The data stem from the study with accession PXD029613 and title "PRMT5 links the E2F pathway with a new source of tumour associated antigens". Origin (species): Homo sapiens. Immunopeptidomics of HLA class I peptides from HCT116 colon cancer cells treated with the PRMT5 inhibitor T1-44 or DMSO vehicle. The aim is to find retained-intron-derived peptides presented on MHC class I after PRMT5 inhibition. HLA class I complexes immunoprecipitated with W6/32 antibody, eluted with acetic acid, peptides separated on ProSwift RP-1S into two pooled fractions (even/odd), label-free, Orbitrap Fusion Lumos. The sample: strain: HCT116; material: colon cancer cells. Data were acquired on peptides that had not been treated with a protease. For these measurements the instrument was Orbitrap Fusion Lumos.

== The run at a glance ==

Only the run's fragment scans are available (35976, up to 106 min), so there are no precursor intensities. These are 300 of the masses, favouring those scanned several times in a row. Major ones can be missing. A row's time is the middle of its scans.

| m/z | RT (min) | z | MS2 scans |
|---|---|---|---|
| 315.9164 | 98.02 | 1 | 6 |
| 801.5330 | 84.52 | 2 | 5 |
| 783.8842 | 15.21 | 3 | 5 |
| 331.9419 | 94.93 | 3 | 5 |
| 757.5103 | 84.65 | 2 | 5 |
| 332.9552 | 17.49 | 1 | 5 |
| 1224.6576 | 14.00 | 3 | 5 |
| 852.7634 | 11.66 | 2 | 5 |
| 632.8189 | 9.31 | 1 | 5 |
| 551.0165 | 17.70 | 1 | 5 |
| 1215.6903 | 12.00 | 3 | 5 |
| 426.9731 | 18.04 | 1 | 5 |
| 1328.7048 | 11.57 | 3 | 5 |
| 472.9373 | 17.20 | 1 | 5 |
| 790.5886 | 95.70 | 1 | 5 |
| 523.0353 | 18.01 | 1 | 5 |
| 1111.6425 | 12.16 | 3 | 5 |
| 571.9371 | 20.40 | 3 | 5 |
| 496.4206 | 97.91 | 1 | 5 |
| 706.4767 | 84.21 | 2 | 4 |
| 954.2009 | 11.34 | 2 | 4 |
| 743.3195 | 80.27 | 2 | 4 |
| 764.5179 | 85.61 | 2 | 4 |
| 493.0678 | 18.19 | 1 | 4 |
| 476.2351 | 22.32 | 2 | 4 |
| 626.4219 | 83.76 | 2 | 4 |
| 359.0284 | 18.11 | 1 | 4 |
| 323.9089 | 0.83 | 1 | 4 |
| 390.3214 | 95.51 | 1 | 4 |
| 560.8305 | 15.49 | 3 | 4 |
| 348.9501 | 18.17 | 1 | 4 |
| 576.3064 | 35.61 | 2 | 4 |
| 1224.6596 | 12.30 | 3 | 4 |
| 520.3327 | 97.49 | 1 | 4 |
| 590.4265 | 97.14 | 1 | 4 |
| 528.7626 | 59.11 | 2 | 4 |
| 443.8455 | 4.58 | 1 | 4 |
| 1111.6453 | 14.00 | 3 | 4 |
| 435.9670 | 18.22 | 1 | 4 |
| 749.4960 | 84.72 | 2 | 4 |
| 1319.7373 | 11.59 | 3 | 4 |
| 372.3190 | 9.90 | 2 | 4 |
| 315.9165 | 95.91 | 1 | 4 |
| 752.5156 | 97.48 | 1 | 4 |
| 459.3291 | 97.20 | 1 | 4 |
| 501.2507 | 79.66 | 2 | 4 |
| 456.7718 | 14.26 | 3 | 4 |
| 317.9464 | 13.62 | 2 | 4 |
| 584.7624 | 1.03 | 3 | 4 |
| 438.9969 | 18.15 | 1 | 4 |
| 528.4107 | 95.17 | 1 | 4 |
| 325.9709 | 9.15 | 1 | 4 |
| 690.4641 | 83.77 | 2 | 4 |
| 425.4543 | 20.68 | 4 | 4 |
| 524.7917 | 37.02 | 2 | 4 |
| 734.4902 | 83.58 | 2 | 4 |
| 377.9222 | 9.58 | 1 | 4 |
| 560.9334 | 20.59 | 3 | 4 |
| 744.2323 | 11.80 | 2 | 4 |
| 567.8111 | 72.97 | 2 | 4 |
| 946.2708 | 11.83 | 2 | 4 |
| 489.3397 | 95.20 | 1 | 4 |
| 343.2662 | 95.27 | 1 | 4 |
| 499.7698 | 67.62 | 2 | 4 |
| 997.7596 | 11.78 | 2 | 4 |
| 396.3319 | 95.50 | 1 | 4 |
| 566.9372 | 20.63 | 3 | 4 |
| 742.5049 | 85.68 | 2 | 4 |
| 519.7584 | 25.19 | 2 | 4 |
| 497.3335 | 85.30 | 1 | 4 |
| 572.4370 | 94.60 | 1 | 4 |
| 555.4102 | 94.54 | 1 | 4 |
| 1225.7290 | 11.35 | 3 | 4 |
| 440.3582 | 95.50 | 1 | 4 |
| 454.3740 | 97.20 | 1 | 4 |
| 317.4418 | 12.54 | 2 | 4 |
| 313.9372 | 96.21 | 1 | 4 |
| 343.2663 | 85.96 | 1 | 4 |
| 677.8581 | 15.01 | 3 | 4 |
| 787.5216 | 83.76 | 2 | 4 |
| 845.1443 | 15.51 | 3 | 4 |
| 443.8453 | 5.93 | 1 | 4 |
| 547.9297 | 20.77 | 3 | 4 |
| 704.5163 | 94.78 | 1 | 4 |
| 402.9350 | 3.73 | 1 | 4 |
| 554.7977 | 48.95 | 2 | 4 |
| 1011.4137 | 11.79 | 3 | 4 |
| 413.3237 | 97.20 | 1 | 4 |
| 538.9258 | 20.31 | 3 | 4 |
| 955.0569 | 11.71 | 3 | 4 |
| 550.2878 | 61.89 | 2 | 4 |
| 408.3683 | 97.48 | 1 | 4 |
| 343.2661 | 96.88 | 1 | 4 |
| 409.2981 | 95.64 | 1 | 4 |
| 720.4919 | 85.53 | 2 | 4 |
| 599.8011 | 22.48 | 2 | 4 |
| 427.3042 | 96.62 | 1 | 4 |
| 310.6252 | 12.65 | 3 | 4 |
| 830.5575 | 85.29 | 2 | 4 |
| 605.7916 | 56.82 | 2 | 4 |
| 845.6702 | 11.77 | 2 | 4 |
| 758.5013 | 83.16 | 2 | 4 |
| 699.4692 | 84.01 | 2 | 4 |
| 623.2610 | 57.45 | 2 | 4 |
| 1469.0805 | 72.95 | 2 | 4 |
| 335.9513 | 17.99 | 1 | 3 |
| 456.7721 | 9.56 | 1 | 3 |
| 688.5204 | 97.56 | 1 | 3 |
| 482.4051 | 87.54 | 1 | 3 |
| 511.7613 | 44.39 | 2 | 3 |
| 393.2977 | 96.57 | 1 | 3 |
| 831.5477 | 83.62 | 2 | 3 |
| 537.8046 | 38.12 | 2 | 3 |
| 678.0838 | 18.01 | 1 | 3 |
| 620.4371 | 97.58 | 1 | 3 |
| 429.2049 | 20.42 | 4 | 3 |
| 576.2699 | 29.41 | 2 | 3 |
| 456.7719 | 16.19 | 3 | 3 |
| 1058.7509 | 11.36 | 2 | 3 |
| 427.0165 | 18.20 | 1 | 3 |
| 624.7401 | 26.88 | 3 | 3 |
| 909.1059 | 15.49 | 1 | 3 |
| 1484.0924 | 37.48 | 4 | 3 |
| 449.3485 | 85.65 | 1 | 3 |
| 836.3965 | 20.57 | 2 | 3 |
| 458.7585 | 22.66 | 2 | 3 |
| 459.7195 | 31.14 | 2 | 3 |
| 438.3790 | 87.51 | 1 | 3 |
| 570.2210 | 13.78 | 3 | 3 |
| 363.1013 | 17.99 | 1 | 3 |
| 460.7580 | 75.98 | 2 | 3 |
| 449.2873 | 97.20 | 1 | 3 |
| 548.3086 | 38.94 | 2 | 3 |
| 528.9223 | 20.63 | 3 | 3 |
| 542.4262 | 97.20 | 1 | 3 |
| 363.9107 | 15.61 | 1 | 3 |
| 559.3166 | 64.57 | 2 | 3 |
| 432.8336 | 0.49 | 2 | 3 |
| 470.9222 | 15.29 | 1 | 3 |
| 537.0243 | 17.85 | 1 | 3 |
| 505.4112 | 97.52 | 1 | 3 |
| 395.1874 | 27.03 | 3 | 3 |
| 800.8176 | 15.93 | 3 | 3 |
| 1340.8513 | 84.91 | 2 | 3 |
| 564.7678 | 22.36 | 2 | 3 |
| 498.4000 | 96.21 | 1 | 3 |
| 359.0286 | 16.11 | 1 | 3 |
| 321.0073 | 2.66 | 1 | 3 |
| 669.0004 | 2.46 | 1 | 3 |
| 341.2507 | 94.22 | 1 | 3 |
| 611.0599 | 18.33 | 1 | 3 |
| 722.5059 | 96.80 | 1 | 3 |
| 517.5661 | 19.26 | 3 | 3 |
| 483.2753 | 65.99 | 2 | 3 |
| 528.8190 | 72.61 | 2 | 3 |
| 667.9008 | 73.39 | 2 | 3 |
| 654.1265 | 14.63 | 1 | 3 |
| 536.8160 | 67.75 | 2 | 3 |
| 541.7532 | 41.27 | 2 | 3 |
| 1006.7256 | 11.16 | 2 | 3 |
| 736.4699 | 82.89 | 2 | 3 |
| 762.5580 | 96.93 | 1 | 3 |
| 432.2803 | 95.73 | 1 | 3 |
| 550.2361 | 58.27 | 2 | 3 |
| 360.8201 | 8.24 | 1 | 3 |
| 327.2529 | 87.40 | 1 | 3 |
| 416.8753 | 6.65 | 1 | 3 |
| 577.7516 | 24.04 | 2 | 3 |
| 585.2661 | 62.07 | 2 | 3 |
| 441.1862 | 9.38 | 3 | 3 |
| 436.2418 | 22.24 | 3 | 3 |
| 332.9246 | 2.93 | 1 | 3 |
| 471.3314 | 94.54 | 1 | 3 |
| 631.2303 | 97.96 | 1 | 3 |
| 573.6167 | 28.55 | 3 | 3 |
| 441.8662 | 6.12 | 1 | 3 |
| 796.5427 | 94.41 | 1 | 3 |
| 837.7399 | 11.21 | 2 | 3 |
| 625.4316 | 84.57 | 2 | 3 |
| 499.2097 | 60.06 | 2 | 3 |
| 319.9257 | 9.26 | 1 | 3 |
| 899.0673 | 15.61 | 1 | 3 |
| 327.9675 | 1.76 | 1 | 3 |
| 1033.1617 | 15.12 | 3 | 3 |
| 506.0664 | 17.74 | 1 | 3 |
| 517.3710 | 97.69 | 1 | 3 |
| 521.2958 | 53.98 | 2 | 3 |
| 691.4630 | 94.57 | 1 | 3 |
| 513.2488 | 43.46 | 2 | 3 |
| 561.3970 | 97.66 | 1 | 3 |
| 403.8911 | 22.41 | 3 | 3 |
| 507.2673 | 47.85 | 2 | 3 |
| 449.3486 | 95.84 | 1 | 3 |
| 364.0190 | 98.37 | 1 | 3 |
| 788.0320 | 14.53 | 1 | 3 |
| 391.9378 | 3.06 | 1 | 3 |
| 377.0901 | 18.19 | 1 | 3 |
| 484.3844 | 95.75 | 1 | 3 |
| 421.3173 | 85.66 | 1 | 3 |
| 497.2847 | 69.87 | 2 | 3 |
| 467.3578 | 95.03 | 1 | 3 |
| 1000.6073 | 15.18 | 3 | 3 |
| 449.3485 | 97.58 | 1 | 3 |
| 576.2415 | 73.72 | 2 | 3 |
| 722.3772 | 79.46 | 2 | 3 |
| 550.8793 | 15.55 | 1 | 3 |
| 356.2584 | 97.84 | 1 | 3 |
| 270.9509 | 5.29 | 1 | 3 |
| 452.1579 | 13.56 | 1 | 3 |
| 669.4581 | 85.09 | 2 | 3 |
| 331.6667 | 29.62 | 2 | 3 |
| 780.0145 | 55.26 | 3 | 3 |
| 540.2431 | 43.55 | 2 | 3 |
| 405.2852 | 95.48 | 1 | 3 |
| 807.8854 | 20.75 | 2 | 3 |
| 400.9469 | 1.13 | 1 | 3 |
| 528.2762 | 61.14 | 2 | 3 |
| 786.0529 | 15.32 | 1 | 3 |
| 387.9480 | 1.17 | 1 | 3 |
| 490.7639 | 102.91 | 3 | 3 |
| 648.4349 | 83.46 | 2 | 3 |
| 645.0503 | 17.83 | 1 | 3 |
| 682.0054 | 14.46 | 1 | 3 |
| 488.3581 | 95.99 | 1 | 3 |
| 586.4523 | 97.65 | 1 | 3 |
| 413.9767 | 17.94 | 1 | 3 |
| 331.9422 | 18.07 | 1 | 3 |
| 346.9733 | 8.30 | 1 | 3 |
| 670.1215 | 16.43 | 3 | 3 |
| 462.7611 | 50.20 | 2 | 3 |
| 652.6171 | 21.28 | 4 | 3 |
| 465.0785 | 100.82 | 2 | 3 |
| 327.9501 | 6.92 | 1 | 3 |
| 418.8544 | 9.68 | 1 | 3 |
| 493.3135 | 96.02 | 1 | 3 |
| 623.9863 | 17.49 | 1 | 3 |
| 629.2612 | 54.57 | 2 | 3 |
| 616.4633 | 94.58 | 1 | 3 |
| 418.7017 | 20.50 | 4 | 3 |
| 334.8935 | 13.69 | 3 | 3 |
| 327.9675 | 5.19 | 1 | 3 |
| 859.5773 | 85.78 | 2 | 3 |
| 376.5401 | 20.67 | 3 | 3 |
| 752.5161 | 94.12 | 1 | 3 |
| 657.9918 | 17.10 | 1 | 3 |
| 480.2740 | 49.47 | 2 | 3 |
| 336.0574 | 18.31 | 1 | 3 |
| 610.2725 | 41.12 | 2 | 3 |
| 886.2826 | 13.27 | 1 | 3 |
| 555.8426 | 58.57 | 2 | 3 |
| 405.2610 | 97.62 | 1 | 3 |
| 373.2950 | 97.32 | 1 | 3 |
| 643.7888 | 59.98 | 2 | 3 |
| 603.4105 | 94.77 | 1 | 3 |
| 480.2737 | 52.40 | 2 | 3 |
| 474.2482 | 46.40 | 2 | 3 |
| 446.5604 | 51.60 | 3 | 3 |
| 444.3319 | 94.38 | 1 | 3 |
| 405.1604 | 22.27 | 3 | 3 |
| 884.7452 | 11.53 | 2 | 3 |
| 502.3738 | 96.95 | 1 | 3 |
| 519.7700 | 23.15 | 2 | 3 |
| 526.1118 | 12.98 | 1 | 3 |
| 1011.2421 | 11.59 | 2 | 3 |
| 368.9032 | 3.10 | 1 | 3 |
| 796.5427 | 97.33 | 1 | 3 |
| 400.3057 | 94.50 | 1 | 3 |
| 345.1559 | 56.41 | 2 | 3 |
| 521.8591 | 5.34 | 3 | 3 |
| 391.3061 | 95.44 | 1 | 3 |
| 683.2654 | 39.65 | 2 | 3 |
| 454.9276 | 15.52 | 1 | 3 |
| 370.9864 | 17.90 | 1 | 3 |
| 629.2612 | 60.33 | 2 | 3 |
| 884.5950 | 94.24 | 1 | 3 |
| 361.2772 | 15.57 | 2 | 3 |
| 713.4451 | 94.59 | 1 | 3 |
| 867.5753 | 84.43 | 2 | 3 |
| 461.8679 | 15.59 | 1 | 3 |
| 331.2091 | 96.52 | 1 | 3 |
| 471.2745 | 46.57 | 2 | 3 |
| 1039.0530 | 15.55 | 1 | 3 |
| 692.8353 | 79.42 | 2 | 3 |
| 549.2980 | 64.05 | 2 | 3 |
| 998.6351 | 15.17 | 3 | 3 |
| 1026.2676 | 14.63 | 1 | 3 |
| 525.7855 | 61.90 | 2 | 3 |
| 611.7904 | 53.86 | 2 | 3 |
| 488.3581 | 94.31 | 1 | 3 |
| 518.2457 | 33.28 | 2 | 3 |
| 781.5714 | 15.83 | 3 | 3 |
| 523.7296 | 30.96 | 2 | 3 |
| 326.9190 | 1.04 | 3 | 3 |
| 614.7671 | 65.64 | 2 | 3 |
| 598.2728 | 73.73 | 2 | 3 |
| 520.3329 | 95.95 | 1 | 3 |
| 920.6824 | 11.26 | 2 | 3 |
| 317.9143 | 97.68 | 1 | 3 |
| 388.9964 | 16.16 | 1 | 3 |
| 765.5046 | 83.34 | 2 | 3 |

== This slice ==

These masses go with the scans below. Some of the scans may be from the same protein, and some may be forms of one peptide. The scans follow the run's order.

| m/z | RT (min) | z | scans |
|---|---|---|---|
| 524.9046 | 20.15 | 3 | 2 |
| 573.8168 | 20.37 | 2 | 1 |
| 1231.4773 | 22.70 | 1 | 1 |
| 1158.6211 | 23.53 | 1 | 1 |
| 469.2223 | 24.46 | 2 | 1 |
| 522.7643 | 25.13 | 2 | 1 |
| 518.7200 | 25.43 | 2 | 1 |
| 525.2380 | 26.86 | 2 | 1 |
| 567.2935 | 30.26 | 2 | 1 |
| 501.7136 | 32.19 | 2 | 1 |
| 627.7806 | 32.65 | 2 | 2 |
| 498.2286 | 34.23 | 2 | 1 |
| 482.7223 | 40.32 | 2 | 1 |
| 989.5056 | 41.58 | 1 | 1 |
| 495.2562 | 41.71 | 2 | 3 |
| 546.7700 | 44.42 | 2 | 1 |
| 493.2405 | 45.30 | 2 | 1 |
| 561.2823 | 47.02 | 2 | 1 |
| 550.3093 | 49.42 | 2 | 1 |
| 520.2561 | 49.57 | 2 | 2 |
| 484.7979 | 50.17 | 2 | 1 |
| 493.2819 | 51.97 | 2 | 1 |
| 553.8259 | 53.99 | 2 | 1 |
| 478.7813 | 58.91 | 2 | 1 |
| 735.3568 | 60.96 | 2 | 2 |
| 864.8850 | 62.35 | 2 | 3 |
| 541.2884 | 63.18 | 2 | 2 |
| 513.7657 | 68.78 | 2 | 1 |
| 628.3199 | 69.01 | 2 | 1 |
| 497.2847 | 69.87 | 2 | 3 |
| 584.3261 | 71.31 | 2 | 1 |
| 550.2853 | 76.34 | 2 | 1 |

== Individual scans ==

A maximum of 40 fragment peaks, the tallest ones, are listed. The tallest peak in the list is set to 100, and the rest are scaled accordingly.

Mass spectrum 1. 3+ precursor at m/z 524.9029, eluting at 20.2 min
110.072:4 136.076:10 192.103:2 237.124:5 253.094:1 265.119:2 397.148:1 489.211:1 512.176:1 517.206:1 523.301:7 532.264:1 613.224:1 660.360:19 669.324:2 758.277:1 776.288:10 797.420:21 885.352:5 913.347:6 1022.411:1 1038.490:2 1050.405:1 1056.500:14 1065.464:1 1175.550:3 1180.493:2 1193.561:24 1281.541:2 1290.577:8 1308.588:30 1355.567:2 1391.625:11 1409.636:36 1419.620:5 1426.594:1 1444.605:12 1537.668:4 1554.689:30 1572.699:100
Top candidate: YTDHGSDHHYRGK (prob. 0.99)
Assignments:
110.072: Imm-H
136.076: Imm-Y
237.124: a2
253.094: internal DH
265.119: b2
397.148: internal DHGS
489.211: a4
517.206: b4
523.301: y4
660.360: y5
758.277: b7-H2O
776.288: b7
797.420: y6
885.352: a8
913.347: b8
1022.411: a9
1038.490: y9-H2O
1050.405: b9
1056.500: y9
1175.550: y10-H2O
1193.561: y10
1290.577: y11-H2O
1308.588: y11
1391.625: y12-H2O
1409.636: y12
1426.594: b12
1572.699: parent

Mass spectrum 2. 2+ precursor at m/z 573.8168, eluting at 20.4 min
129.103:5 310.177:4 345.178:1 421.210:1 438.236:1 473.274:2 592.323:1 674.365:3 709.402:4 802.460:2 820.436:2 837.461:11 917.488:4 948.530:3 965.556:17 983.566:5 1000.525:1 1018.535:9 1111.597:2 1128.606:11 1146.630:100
Top candidate: KTDKHVQKY (prob. 0.99)
Assignments:
310.177: y2
345.178: b3
421.210: y3-NH3
438.236: y3
473.274: b4
592.323: b5-H2O
674.365: y5
709.402: b6
802.460: y6
820.436: b7-NH3
837.461: b7
917.488: y7
948.530: b8-NH3
965.556: b8
1000.525: y8-H2O
1018.535: y8
1146.630: parent

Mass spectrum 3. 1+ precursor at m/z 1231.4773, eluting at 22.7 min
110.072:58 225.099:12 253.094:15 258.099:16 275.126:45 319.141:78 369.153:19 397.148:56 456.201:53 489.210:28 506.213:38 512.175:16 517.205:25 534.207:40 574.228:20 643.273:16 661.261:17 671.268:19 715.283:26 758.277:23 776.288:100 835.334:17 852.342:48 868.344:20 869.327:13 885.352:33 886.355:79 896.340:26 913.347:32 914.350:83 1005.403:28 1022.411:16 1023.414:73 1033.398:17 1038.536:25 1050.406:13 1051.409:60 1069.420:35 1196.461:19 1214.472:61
Compared with scan 1, the neutral mass is about 341.22 Da lighter. Recurring here: scan 1's b4, b7, b8 and b9. Shifted by that mass: that scan's y5 to 319.141 (y2 here), y6 to 456.201 (y3 here), y9 to 715.283 (y6 here), y10 to 852.342 (y7 here).
Top candidate: YTDHGSDHHY (prob. 0.99)
Assignments:
110.072: Imm-H
319.141: y2
397.148: internal DHGS
456.201: y3
489.210: a4
517.205: b4
574.228: b5
661.261: b6
715.283: y6
758.277: b7-H2O
776.288: b7
852.342: y7
885.352: a8
913.347: b8
1022.411: a9
1050.406: b9

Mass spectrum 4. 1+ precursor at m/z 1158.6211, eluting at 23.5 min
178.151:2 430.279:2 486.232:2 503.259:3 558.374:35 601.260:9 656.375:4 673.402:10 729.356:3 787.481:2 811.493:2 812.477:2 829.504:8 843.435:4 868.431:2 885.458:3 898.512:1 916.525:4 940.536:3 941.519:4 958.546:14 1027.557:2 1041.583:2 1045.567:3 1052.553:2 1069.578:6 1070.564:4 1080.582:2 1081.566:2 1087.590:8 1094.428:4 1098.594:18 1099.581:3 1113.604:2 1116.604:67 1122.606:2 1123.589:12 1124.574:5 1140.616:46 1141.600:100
Top candidate: AEERDKRLAA (prob. 0.99)
Assignments:
430.279: y4
486.232: b4
558.374: y5
601.260: b5
656.375: y6-NH3
673.402: y6
729.356: b6
811.493: y7-H2O
812.477: y7-NH3
829.504: y7
868.431: b7-NH3
885.458: b7
940.536: y8-H2O
941.519: y8-NH3
958.546: y8
1041.583: a9
1052.553: b9-NH3
1069.578: b9
1070.564: y9-NH3
1087.590: y9
1140.616: parent-H2O
1141.600: parent-NH3

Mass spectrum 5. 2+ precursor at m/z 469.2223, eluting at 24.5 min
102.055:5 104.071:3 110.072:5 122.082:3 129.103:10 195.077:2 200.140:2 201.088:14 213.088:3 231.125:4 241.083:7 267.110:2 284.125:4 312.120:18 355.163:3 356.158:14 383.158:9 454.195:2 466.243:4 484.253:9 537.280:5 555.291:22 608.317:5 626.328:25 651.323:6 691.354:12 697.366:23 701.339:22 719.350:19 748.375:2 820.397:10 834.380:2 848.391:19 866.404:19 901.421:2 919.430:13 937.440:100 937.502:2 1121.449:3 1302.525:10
Top candidate: [Gln->pyro-Glu]-QEAAAKHEA (prob. 0.99)
Assignments:
102.055: Imm-E
110.072: Imm-H
200.140: internal AK
201.088: y2-H2O
213.088: a2
241.083: b2
267.110: internal HE
284.125: a3
312.120: b3
355.163: a4
356.158: y3
383.158: b4
454.195: b5
466.243: y4-H2O
484.253: y4
537.280: y5-H2O
555.291: y5
608.317: y6-H2O
626.328: y6
691.354: a7
697.366: y7
701.339: b7-H2O
719.350: b7
820.397: a8
848.391: b8
937.440: parent

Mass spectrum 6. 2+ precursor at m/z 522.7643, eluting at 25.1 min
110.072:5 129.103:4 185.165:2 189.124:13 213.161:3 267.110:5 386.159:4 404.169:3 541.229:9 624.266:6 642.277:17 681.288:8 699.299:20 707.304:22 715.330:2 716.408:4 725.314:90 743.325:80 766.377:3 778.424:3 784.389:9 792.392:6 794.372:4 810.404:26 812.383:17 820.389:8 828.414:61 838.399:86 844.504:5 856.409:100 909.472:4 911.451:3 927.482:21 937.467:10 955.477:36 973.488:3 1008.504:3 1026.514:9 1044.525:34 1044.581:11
Top candidate: HEHHTTIVA (prob. 0.99)
Assignments:
110.072: Imm-H
185.165: internal IV-CO
189.124: y2
213.161: internal IV
267.110: b2
386.159: b3-H2O
404.169: b3
541.229: b4
624.266: b5-H2O
642.277: b5
715.330: a6
725.314: b6-H2O
743.325: b6
778.424: y7
828.414: a7
838.399: b7-H2O
856.409: b7
927.482: a8
937.467: b8-H2O
955.477: b8
1044.525: parent

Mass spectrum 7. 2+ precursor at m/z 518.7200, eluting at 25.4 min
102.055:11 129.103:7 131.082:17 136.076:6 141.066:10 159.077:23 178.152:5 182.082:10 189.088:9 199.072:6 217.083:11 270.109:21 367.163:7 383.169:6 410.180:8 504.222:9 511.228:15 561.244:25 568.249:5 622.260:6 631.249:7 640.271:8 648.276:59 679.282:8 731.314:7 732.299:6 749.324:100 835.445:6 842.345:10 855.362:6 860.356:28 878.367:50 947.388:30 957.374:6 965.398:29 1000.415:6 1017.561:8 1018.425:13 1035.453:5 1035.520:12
Top candidate: ASETSGHQGY (prob. 0.99)
Assignments:
102.055: Imm-E
131.082: a2
136.076: Imm-Y
141.066: b2-H2O
159.077: b2
182.082: y1
189.088: internal TS
199.072: internal SE-H2O
217.083: internal SE
270.109: b3-H2O
367.163: y3
383.169: internal TSGH
410.180: internal SGHQ
504.222: y4
561.244: y5
631.249: y6-NH3
648.276: y6
731.314: y7-H2O
732.299: y7-NH3
749.324: y7
855.362: b9
860.356: y8-H2O
878.367: y8
947.388: y9-H2O
965.398: y9

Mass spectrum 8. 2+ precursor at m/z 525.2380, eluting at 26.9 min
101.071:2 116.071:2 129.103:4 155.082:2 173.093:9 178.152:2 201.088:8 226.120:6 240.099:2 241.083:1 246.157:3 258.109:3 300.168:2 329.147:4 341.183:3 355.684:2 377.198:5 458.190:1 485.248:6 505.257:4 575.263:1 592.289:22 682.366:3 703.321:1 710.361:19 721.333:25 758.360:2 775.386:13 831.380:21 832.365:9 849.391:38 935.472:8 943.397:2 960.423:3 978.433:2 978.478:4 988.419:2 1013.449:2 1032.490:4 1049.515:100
Top candidate: AEQESQMRA (prob. 0.99)
Assignments:
101.071: Imm-Q
173.093: a2
201.088: b2
240.099: internal EQ-H2O
246.157: y2
258.109: internal EQ
329.147: b3
377.198: y3
458.190: b4
505.257: y4
575.263: y5-NH3
592.289: y5
703.321: y6-H2O
721.333: y6
831.380: y7-H2O
832.365: y7-NH3
849.391: y7
943.397: b8-NH3
960.423: b8
978.433: y8

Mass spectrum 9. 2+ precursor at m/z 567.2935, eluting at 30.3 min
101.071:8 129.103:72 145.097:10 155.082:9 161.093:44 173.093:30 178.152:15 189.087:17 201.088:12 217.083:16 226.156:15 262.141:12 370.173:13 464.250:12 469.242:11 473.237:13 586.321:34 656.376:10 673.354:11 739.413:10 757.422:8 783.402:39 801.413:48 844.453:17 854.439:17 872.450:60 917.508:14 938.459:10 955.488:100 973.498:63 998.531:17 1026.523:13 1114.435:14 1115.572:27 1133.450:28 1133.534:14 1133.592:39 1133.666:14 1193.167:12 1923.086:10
Top candidate: SEKQLSQATAA (prob. 0.99)
Assignments:
101.071: Imm-Q
145.097: internal AT-CO
155.082: internal AT-H2O
161.093: y2
173.093: internal AT
189.087: a2
217.083: b2
262.141: y3
473.237: b4
586.321: b5
673.354: b6
783.402: b7-H2O
801.413: b7
844.453: a8
854.439: b8-H2O
872.450: b8
917.508: y9
955.488: b9-H2O
973.498: b9
1026.523: b10-H2O

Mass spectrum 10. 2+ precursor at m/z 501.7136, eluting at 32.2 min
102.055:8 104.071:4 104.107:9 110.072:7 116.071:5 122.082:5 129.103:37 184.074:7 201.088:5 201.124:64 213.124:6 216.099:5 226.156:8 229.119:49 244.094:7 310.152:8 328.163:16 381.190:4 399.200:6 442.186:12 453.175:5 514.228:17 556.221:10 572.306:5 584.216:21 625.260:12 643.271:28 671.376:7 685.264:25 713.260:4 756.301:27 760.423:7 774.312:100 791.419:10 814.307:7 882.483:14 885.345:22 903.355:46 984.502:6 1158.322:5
Top candidate: VEMEDAHTA (prob. 0.99)
Assignments:
102.055: Imm-E
110.072: Imm-H
201.124: a2
229.119: b2
310.152: y3-H2O
328.163: y3
381.190: y4-H2O
399.200: y4
453.175: internal EDAH
514.228: y5
625.260: y6-H2O
643.271: y6
756.301: y7-H2O
774.312: y7
885.345: y8-H2O
903.355: y8

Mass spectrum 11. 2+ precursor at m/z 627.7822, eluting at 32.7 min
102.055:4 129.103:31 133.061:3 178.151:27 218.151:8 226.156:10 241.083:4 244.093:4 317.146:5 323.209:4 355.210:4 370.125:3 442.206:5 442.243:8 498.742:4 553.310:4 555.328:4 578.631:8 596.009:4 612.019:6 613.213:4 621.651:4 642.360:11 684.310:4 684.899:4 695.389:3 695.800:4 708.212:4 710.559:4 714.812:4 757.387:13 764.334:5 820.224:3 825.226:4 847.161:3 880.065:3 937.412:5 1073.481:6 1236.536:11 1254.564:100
Top candidate: [Gln->pyro-Glu]-QEEQDSLSHKA (prob. 0.99)
Assignments:
102.055: Imm-E
218.151: y2
241.083: b2
355.210: y3
370.125: b3
442.243: y4
498.742: y9-H2O++
555.328: y5
613.213: b5
642.360: y6
757.387: y7
1254.564: parent

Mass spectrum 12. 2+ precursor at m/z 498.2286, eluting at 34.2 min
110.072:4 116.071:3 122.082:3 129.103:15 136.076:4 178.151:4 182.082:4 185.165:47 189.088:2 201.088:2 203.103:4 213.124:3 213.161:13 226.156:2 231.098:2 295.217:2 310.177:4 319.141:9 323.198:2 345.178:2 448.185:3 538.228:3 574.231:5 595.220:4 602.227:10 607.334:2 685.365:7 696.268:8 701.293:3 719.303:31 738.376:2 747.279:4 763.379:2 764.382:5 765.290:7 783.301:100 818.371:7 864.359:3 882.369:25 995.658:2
Top candidate: IVSTM[Oxidation]EHY (prob. 0.99)
Assignments:
110.072: Imm-H
136.076: Imm-Y
182.082: y1
185.165: a2
189.088: internal ST
213.161: b2
319.141: y2
448.185: y3
595.220: y4
696.268: y5
719.303: y6-CH4SO
765.290: y6-H2O
783.301: y6
818.371: y7-CH4SO
864.359: y7-H2O
882.369: y7

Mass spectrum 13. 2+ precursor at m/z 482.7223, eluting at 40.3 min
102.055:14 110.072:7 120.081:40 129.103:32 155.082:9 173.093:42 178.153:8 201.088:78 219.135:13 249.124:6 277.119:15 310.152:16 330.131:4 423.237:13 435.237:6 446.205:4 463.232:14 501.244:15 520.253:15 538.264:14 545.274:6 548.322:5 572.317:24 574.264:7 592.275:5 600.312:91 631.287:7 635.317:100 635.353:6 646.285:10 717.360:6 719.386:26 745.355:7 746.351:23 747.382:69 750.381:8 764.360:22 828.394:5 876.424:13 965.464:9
Top candidate: AEEPDLHGP (prob. 0.99)
Assignments:
102.055: Imm-E
110.072: Imm-H
155.082: y2-H2O
173.093: y2
201.088: b2
310.152: y3
330.131: b3
423.237: y4
463.232: internal PDLH
520.253: y5-H2O
538.264: y5
635.317: y6
746.351: y7-H2O
764.360: y7
Likely interfering peptide: RESGAVFEA, 2+, precursor 483.24. Ions: b5 501.244, b6 600.312, b7 747.382, b8 876.424

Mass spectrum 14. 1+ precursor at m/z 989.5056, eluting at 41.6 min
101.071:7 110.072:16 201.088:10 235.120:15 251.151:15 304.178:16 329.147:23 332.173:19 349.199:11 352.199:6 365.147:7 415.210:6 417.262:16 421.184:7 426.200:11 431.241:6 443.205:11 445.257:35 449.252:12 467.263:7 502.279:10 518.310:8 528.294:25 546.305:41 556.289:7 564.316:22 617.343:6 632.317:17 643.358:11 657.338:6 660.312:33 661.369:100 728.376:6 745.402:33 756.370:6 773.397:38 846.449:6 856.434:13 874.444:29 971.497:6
Top candidate: AEQPPHLTP (prob. 0.99)
Assignments:
101.071: Imm-Q
110.072: Imm-H
201.088: b2
235.120: internal PH
251.151: internal HL
329.147: b3
332.173: internal PPH
352.199: internal HLT
426.200: b4
445.257: internal PPHL
449.252: y4-H2O
467.263: y4
546.305: y5-H2O
564.316: y5
632.317: a6
643.358: y6-H2O
660.312: b6
661.369: y6
745.402: a7
756.370: b7-NH3
773.397: b7
846.449: a8
856.434: b8-H2O
874.444: b8
971.497: parent-H2O

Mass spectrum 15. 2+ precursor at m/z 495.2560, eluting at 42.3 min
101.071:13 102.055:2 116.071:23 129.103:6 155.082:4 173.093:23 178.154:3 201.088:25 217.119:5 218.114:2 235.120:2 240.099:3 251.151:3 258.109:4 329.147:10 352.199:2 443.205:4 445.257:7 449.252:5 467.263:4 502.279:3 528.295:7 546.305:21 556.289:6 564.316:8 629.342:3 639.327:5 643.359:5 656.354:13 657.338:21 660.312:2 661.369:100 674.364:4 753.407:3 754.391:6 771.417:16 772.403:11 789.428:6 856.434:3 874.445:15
The same neutral mass as scan 14, in a different charge state. Shared peaks include scan 14's b2, b3, b6, b8, y4, y5 and y6.
Top candidate: AEQPPHLTP (prob. 0.99)
Assignments:
101.071: Imm-Q
102.055: Imm-E
116.071: y1
173.093: a2
201.088: b2
217.119: y2
235.120: internal PH
240.099: internal EQ-H2O
251.151: internal HL
258.109: internal EQ
329.147: b3
352.199: internal HLT
445.257: internal PPHL
449.252: y4-H2O
467.263: y4
546.305: y5-H2O
564.316: y5
643.359: y6-H2O
660.312: b6
661.369: y6
771.417: y7-H2O
772.403: y7-NH3
789.428: y7
856.434: b8-H2O
874.445: b8

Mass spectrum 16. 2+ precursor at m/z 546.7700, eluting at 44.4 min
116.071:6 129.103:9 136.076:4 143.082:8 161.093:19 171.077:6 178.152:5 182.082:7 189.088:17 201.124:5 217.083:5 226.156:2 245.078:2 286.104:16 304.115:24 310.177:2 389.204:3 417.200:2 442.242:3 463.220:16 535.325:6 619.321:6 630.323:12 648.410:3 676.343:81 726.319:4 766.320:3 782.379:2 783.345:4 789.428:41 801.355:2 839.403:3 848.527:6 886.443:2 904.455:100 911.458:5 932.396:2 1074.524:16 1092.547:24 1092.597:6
Top candidate: TSPRTSPSPY (prob. 0.70); alternatively anything else (prob. 0.30)
Assignments:
136.076: Imm-Y
161.093: a2
171.077: b2-H2O
182.082: y1
189.088: b2
442.242: b4
463.220: y4
630.323: b6
886.443: y8-H2O
904.455: y8
911.458: b9

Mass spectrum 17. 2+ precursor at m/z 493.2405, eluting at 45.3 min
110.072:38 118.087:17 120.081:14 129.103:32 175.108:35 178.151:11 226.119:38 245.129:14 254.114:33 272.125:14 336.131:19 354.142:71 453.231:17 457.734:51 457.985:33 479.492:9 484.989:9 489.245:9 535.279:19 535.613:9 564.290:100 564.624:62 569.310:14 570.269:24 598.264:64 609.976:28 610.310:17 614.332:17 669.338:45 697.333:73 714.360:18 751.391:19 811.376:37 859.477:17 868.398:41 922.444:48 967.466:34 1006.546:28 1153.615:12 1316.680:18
Top candidate: SEHPFVNGV (prob. 0.99)
Assignments:
110.072: Imm-H
118.087: y1
120.081: Imm-F
175.108: y2
272.125: y3-NH3
336.131: b3-H2O
354.142: b3
570.269: a5
598.264: b5
669.338: a6
697.333: b6
811.376: b7
868.398: b8

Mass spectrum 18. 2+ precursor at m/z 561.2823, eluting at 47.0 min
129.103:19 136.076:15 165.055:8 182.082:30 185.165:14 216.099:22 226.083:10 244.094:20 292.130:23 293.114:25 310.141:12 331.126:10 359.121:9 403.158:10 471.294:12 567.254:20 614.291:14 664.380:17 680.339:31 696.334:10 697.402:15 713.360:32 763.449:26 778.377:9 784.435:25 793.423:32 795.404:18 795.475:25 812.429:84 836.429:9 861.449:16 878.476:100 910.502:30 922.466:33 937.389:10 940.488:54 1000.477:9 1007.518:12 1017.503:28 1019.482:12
Top candidate: NEDVRVVQY (prob. 0.99)
Assignments:
136.076: Imm-Y
182.082: y1
216.099: a2
226.083: b2-H2O
244.094: b2
292.130: y2-H2O
293.114: y2-NH3
310.141: y2
331.126: a3
359.121: b3
614.291: b5
664.380: y5
696.334: b6-NH3
713.360: b6
763.449: y6
784.435: a7
795.404: b7-NH3
812.429: b7
861.449: y7-NH3
878.476: y7
940.488: b8
1007.518: y8
Likely interfering peptide: NSELLNDRY, 2+, precursor 562.27. Ions: y4 567.254, y5 680.339, y6 793.423, y7 922.466

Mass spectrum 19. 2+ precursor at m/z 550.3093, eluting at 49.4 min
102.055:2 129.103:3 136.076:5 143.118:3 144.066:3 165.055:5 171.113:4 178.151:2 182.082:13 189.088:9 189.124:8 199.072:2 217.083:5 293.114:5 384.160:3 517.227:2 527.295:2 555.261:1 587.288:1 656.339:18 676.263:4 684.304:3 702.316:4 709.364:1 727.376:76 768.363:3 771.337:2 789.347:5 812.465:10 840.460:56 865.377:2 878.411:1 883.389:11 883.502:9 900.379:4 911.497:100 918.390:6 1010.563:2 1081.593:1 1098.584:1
Top candidate: REIQEAIAVA (prob. 0.99)
Assignments:
102.055: Imm-E
171.113: y2-H2O
189.124: y2
527.295: b4
656.339: b5
709.364: b6-H2O
727.376: b6
812.465: a7
840.460: b7
883.502: a8
911.497: b8
1010.563: b9

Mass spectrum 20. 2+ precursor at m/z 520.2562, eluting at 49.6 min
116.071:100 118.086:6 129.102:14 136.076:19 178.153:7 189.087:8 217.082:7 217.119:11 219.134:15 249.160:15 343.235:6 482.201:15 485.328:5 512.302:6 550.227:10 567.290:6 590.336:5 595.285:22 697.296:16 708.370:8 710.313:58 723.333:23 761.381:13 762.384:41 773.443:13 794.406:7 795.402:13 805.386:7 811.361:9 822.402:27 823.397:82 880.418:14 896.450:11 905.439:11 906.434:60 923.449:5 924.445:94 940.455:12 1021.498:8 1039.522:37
Top candidate: SEGAHLDITP (prob. 0.99)
Assignments:
116.071: y1
189.087: a2
217.082: b2
217.119: y2
482.201: b5
567.290: a6
595.285: b6
710.313: b7
795.402: a8
805.386: b8-H2O
823.397: b8
896.450: a9
906.434: b9-H2O
924.445: b9

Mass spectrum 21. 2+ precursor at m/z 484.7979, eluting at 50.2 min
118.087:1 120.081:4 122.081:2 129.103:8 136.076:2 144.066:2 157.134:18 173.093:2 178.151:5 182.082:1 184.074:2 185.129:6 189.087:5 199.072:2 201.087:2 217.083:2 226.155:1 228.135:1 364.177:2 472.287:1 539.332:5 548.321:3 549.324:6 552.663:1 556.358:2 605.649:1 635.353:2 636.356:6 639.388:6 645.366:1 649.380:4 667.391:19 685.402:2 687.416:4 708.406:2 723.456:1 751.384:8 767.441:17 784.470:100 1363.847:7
Top candidate: ALPARLTQV (prob. 0.95)
Assignments:
118.087: y1
157.134: a2
185.129: b2
228.135: y2-H2O
539.332: internal PARLT
667.391: internal PARLTQ
687.416: y6
723.456: b7
767.441: y7-NH3
784.470: y7

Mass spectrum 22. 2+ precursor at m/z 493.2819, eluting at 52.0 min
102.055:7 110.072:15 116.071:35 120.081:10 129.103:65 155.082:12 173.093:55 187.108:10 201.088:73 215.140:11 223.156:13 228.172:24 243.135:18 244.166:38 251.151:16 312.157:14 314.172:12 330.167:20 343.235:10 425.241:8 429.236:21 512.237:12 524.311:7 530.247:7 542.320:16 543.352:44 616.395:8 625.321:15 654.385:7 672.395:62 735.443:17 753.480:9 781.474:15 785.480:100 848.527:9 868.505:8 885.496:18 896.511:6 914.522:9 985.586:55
Top candidate: AEIESIVKP (prob. 0.99)
Assignments:
102.055: Imm-E
116.071: y1
173.093: a2
201.088: b2
215.140: internal EI-CO
228.172: internal VK
243.135: internal EI
244.166: y2
312.157: internal IES-H2O
314.172: b3
330.167: internal IES
343.235: y3
429.236: internal ESIV
512.237: b5-H2O
530.247: b5
543.352: y5
625.321: b6-H2O
654.385: y6-H2O
672.395: y6
785.480: y7
896.511: y8-H2O
914.522: y8

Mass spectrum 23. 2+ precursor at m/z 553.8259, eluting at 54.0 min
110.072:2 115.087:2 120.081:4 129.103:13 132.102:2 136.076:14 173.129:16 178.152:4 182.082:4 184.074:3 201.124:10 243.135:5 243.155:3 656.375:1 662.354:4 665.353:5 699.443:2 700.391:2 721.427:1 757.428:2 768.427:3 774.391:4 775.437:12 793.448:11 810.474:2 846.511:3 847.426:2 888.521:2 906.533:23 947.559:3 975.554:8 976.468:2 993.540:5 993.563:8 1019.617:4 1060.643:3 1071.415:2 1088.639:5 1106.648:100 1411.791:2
Top candidate: SLLKKEFEL (prob. 0.99)
Assignments:
120.081: Imm-F
132.102: y1
173.129: a2
201.124: b2
243.135: y2-H2O
665.353: y5
699.443: b6
775.437: y6-H2O
793.448: y6
846.511: b7
888.521: y7-H2O
906.533: y7
947.559: a8
975.554: b8
1019.617: y8
1106.648: parent

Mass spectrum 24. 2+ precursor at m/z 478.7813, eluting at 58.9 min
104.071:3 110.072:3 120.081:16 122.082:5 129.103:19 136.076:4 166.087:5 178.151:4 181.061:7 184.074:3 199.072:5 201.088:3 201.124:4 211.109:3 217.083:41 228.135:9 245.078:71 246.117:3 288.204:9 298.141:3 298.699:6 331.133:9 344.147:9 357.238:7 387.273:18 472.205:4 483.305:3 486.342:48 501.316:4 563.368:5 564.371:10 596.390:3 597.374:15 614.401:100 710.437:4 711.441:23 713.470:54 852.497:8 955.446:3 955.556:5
Top candidate: no confident match

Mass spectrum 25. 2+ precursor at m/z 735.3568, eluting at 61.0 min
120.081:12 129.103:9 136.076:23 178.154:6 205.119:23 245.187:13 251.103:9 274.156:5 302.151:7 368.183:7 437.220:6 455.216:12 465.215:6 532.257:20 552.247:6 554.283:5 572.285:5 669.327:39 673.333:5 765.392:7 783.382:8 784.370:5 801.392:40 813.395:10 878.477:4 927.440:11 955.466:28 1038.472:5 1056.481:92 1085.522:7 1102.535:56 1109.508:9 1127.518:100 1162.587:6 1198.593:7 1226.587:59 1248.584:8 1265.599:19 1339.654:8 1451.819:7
Top candidate: KQWETQPGFYSV (prob. 0.99)
Assignments:
120.081: Imm-F
136.076: Imm-Y
205.119: y2
302.151: internal PGF
368.183: y3
465.215: internal PGFY
552.247: internal PGFYS
572.285: b4
669.327: y6
673.333: b5
783.382: b6-H2O
784.370: b6-NH3
801.392: b6
955.466: b8
1102.535: b9
1248.584: b10-NH3
1265.599: b10

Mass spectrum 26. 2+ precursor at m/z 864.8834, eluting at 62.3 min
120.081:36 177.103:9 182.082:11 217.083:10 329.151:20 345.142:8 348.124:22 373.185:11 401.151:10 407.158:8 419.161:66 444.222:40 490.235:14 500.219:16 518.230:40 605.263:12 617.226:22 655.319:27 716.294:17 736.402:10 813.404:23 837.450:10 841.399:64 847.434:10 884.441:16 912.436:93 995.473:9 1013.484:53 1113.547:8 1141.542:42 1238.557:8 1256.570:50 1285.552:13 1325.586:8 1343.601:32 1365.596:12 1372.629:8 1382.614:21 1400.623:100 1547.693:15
Top candidate: RSEAPNWATQDSGFY (prob. 0.99)
Assignments:
120.081: Imm-F
182.082: y1
217.083: internal SE
329.151: y2
345.142: internal TQD
373.185: b3
407.158: internal DSGF
444.222: b4
655.319: b6
716.294: y6
813.404: a7
841.399: b7
884.441: a8
912.436: b8
995.473: b9-H2O
1013.484: b9
1113.547: a10
1141.542: b10
1238.557: b11-H2O
1256.570: b11
1285.552: y11
1325.586: b12-H2O
1343.601: b12
1372.629: a13
1382.614: b13-H2O
1400.623: b13
1547.693: b14

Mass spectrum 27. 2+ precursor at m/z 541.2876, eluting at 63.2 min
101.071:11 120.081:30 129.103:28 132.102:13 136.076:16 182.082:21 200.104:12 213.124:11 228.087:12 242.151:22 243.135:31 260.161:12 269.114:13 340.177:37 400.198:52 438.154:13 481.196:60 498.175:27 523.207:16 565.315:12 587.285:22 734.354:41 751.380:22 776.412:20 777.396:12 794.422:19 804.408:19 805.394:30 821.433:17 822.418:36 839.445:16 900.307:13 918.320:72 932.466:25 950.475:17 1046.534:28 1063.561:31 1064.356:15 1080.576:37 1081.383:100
Top candidate: QEKAFFAQL (prob. 0.90)
Assignments:
101.071: a1
120.081: Imm-F
132.102: y1
242.151: y2-H2O
243.135: y2-NH3
260.161: y2
587.285: b5-NH3
734.354: b6-NH3
751.380: b6
794.422: a7
804.408: b7-H2O
805.394: b7-NH3
822.418: b7
932.466: b8-H2O
950.475: b8

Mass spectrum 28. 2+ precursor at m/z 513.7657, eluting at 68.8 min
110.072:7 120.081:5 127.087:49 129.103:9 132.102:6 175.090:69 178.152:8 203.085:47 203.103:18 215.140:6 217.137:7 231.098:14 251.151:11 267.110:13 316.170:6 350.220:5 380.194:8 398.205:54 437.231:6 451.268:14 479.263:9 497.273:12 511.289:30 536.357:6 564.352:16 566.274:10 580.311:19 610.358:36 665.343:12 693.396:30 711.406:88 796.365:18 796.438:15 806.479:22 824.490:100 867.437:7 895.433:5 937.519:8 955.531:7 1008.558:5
Top candidate: TEWLHEVL (prob. 0.99)
Assignments:
110.072: Imm-H
132.102: y1
203.103: a2
231.098: b2
479.263: y4-H2O
497.273: y4
610.358: y5
796.365: b6
796.438: y6
867.437: a7
895.433: b7

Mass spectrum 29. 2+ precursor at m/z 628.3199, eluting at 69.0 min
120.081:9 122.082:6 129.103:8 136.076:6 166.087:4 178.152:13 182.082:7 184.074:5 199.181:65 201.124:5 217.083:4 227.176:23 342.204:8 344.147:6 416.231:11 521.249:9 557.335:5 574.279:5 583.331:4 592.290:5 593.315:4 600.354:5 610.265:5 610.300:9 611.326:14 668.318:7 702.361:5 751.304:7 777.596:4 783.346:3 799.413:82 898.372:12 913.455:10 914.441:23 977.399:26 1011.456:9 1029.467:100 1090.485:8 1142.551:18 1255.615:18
Top candidate: LLDDPTNAHFI (prob. 0.99)
Assignments:
120.081: Imm-F
199.181: a2
227.176: b2
342.204: b3
344.147: internal LDD
416.231: y3
521.249: internal PTNAH
668.318: internal PTNAHF
702.361: y6
799.413: y7
914.441: y8
1011.456: y9-H2O
1029.467: y9
1142.551: y10

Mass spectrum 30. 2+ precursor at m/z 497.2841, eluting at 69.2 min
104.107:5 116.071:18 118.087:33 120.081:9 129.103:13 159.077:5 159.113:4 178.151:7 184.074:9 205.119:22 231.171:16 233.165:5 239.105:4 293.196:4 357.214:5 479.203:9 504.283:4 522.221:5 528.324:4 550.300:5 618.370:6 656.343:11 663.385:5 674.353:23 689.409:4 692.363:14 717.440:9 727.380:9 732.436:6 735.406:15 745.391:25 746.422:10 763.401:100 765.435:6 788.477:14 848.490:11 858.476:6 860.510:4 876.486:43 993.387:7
Top candidate: KLDFSTALV (prob. 0.99)
Assignments:
118.087: y1
120.081: Imm-F
231.171: y2
357.214: b3
504.283: b4
674.353: b6-H2O
692.363: b6
735.406: a7
745.391: b7-H2O
763.401: b7
848.490: a8
858.476: b8-H2O
876.486: b8

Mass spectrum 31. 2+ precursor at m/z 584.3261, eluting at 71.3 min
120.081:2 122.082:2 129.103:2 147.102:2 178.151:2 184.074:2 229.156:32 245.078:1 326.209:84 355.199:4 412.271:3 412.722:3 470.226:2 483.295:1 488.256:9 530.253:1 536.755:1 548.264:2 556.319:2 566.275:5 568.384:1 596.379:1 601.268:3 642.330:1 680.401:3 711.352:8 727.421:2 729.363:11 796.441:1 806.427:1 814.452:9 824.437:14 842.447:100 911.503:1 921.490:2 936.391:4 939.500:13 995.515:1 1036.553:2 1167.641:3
Top candidate: KLMDPGSLPPL (prob. 0.99)
Assignments:
229.156: y2
326.209: y3
355.199: internal PGSL
412.722: b8-H2O++
488.256: b4
642.330: b6
680.401: y7
711.352: b7-H2O
729.363: b7
814.452: a8
824.437: b8-H2O
842.447: b8
911.503: a9
921.490: b9-H2O
939.500: b9
1036.553: b10
1167.641: parent

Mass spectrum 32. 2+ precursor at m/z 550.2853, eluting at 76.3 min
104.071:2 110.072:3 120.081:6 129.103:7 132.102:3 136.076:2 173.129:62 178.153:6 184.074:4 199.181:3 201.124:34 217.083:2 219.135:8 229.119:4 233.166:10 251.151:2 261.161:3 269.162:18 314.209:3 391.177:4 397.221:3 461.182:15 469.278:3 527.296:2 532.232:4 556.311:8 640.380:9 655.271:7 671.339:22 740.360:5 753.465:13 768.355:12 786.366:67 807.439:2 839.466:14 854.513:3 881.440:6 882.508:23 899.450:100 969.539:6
Top candidate: SLLDDSSLHL (prob. 0.99)
Assignments:
110.072: Imm-H
132.102: y1
173.129: a2
201.124: b2
229.119: internal LD
251.151: y2-H2O
269.162: y2
314.209: b3
469.278: y4
556.311: y5
671.339: y6
768.355: y7-H2O
786.366: y7
881.440: y8-H2O
899.450: y8

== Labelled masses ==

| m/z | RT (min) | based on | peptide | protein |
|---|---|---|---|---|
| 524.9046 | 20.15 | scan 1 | YTDHGSDHHYRGK | RBM7 |
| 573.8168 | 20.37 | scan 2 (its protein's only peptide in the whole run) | KTDKHVQKY | ZFHX3 (rests on one peptide) |
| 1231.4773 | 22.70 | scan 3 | YTDHGSDHHY | RBM7 |
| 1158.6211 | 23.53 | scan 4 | AEERDKRLAA | RPS4X (or a close relative) |
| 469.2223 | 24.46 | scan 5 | [Gln->pyro-Glu]-QEAAAKHEA | MVP |
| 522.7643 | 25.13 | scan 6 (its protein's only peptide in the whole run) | HEHHTTIVA | CLK3 (rests on one peptide) |
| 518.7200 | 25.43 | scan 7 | ASETSGHQGY | TCF20 |
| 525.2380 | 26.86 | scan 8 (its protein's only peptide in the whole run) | AEQESQMRA | GET1 (rests on one peptide) |
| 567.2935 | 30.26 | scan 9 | SEKQLSQATAA | KARS1 |
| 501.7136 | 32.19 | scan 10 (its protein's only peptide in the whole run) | VEMEDAHTA | PPM1A (or a close relative) (rests on one peptide) |
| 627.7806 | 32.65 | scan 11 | [Gln->pyro-Glu]-QEEQDSLSHKA | CDR2 |
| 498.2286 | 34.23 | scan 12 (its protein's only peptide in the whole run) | IVSTM[Oxidation]EHY | STN1 (rests on one peptide) |
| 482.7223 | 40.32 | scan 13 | AEEPDLHGP | RECQL4 |
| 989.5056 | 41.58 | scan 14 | AEQPPHLTP | PSPH |
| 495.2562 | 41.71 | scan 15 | AEQPPHLTP | PSPH |
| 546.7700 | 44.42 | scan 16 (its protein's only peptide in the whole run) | TSPRTSPSPY (uncertain) | ARGFX, if the peptide is right (rests on one peptide) |
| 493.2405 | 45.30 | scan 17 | SEHPFVNGV | CDR2 |
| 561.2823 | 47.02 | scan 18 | NEDVRVVQY | SMCR8 |
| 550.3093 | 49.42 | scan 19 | REIQEAIAVA | QRICH1 |
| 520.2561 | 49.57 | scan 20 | SEGAHLDITP | NDRG1 |
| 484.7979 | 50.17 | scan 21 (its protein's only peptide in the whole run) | ALPARLTQV | CEP68 (rests on one peptide) |
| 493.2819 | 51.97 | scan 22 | AEIESIVKP | RTN4 |
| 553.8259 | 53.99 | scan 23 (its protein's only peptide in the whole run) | SLLKKEFEL | LONP1 (rests on one peptide) |
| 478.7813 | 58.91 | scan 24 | unlabelled | - |
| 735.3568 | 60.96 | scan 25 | KQWETQPGFYSV | IPO11 |
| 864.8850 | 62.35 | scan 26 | RSEAPNWATQDSGFY | EIF3E |
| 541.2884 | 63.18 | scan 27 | QEKAFFAQL | NFE2L2 |
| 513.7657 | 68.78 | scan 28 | TEWLHEVL | QRICH1 |
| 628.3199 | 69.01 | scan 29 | LLDDPTNAHFI | ETV4 |
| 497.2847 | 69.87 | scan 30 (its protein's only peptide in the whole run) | KLDFSTALV | ATRX (rests on one peptide) |
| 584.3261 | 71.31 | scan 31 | KLMDPGSLPPL | ETV4 |
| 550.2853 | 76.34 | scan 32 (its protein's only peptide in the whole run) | SLLDDSSLHL | LLGL1 (rests on one peptide) |

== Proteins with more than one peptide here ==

- Scans 1 and 3: 2 peptides of RNA-binding protein 7 (RBM7, Q9Y580). These scans cover residues 219-231 of its 266 residues.
- Scans 11 and 17: 2 peptides of Cerebellar degeneration-related protein 2 (CDR2, Q01850). These scans cover residues 263-271 and 368-378 of its 454 residues.
- Scans 19 and 28: 2 peptides of Transcriptional regulator QRICH1 (QRICH1, Q2TAL8). These scans cover residues 578-585 and 761-770 of its 776 residues.
- Scans 29 and 31: 2 peptides of ETS translocation variant 4 (ETV4, P43268). These scans cover residues 38-48 and 350-360 of its 484 residues.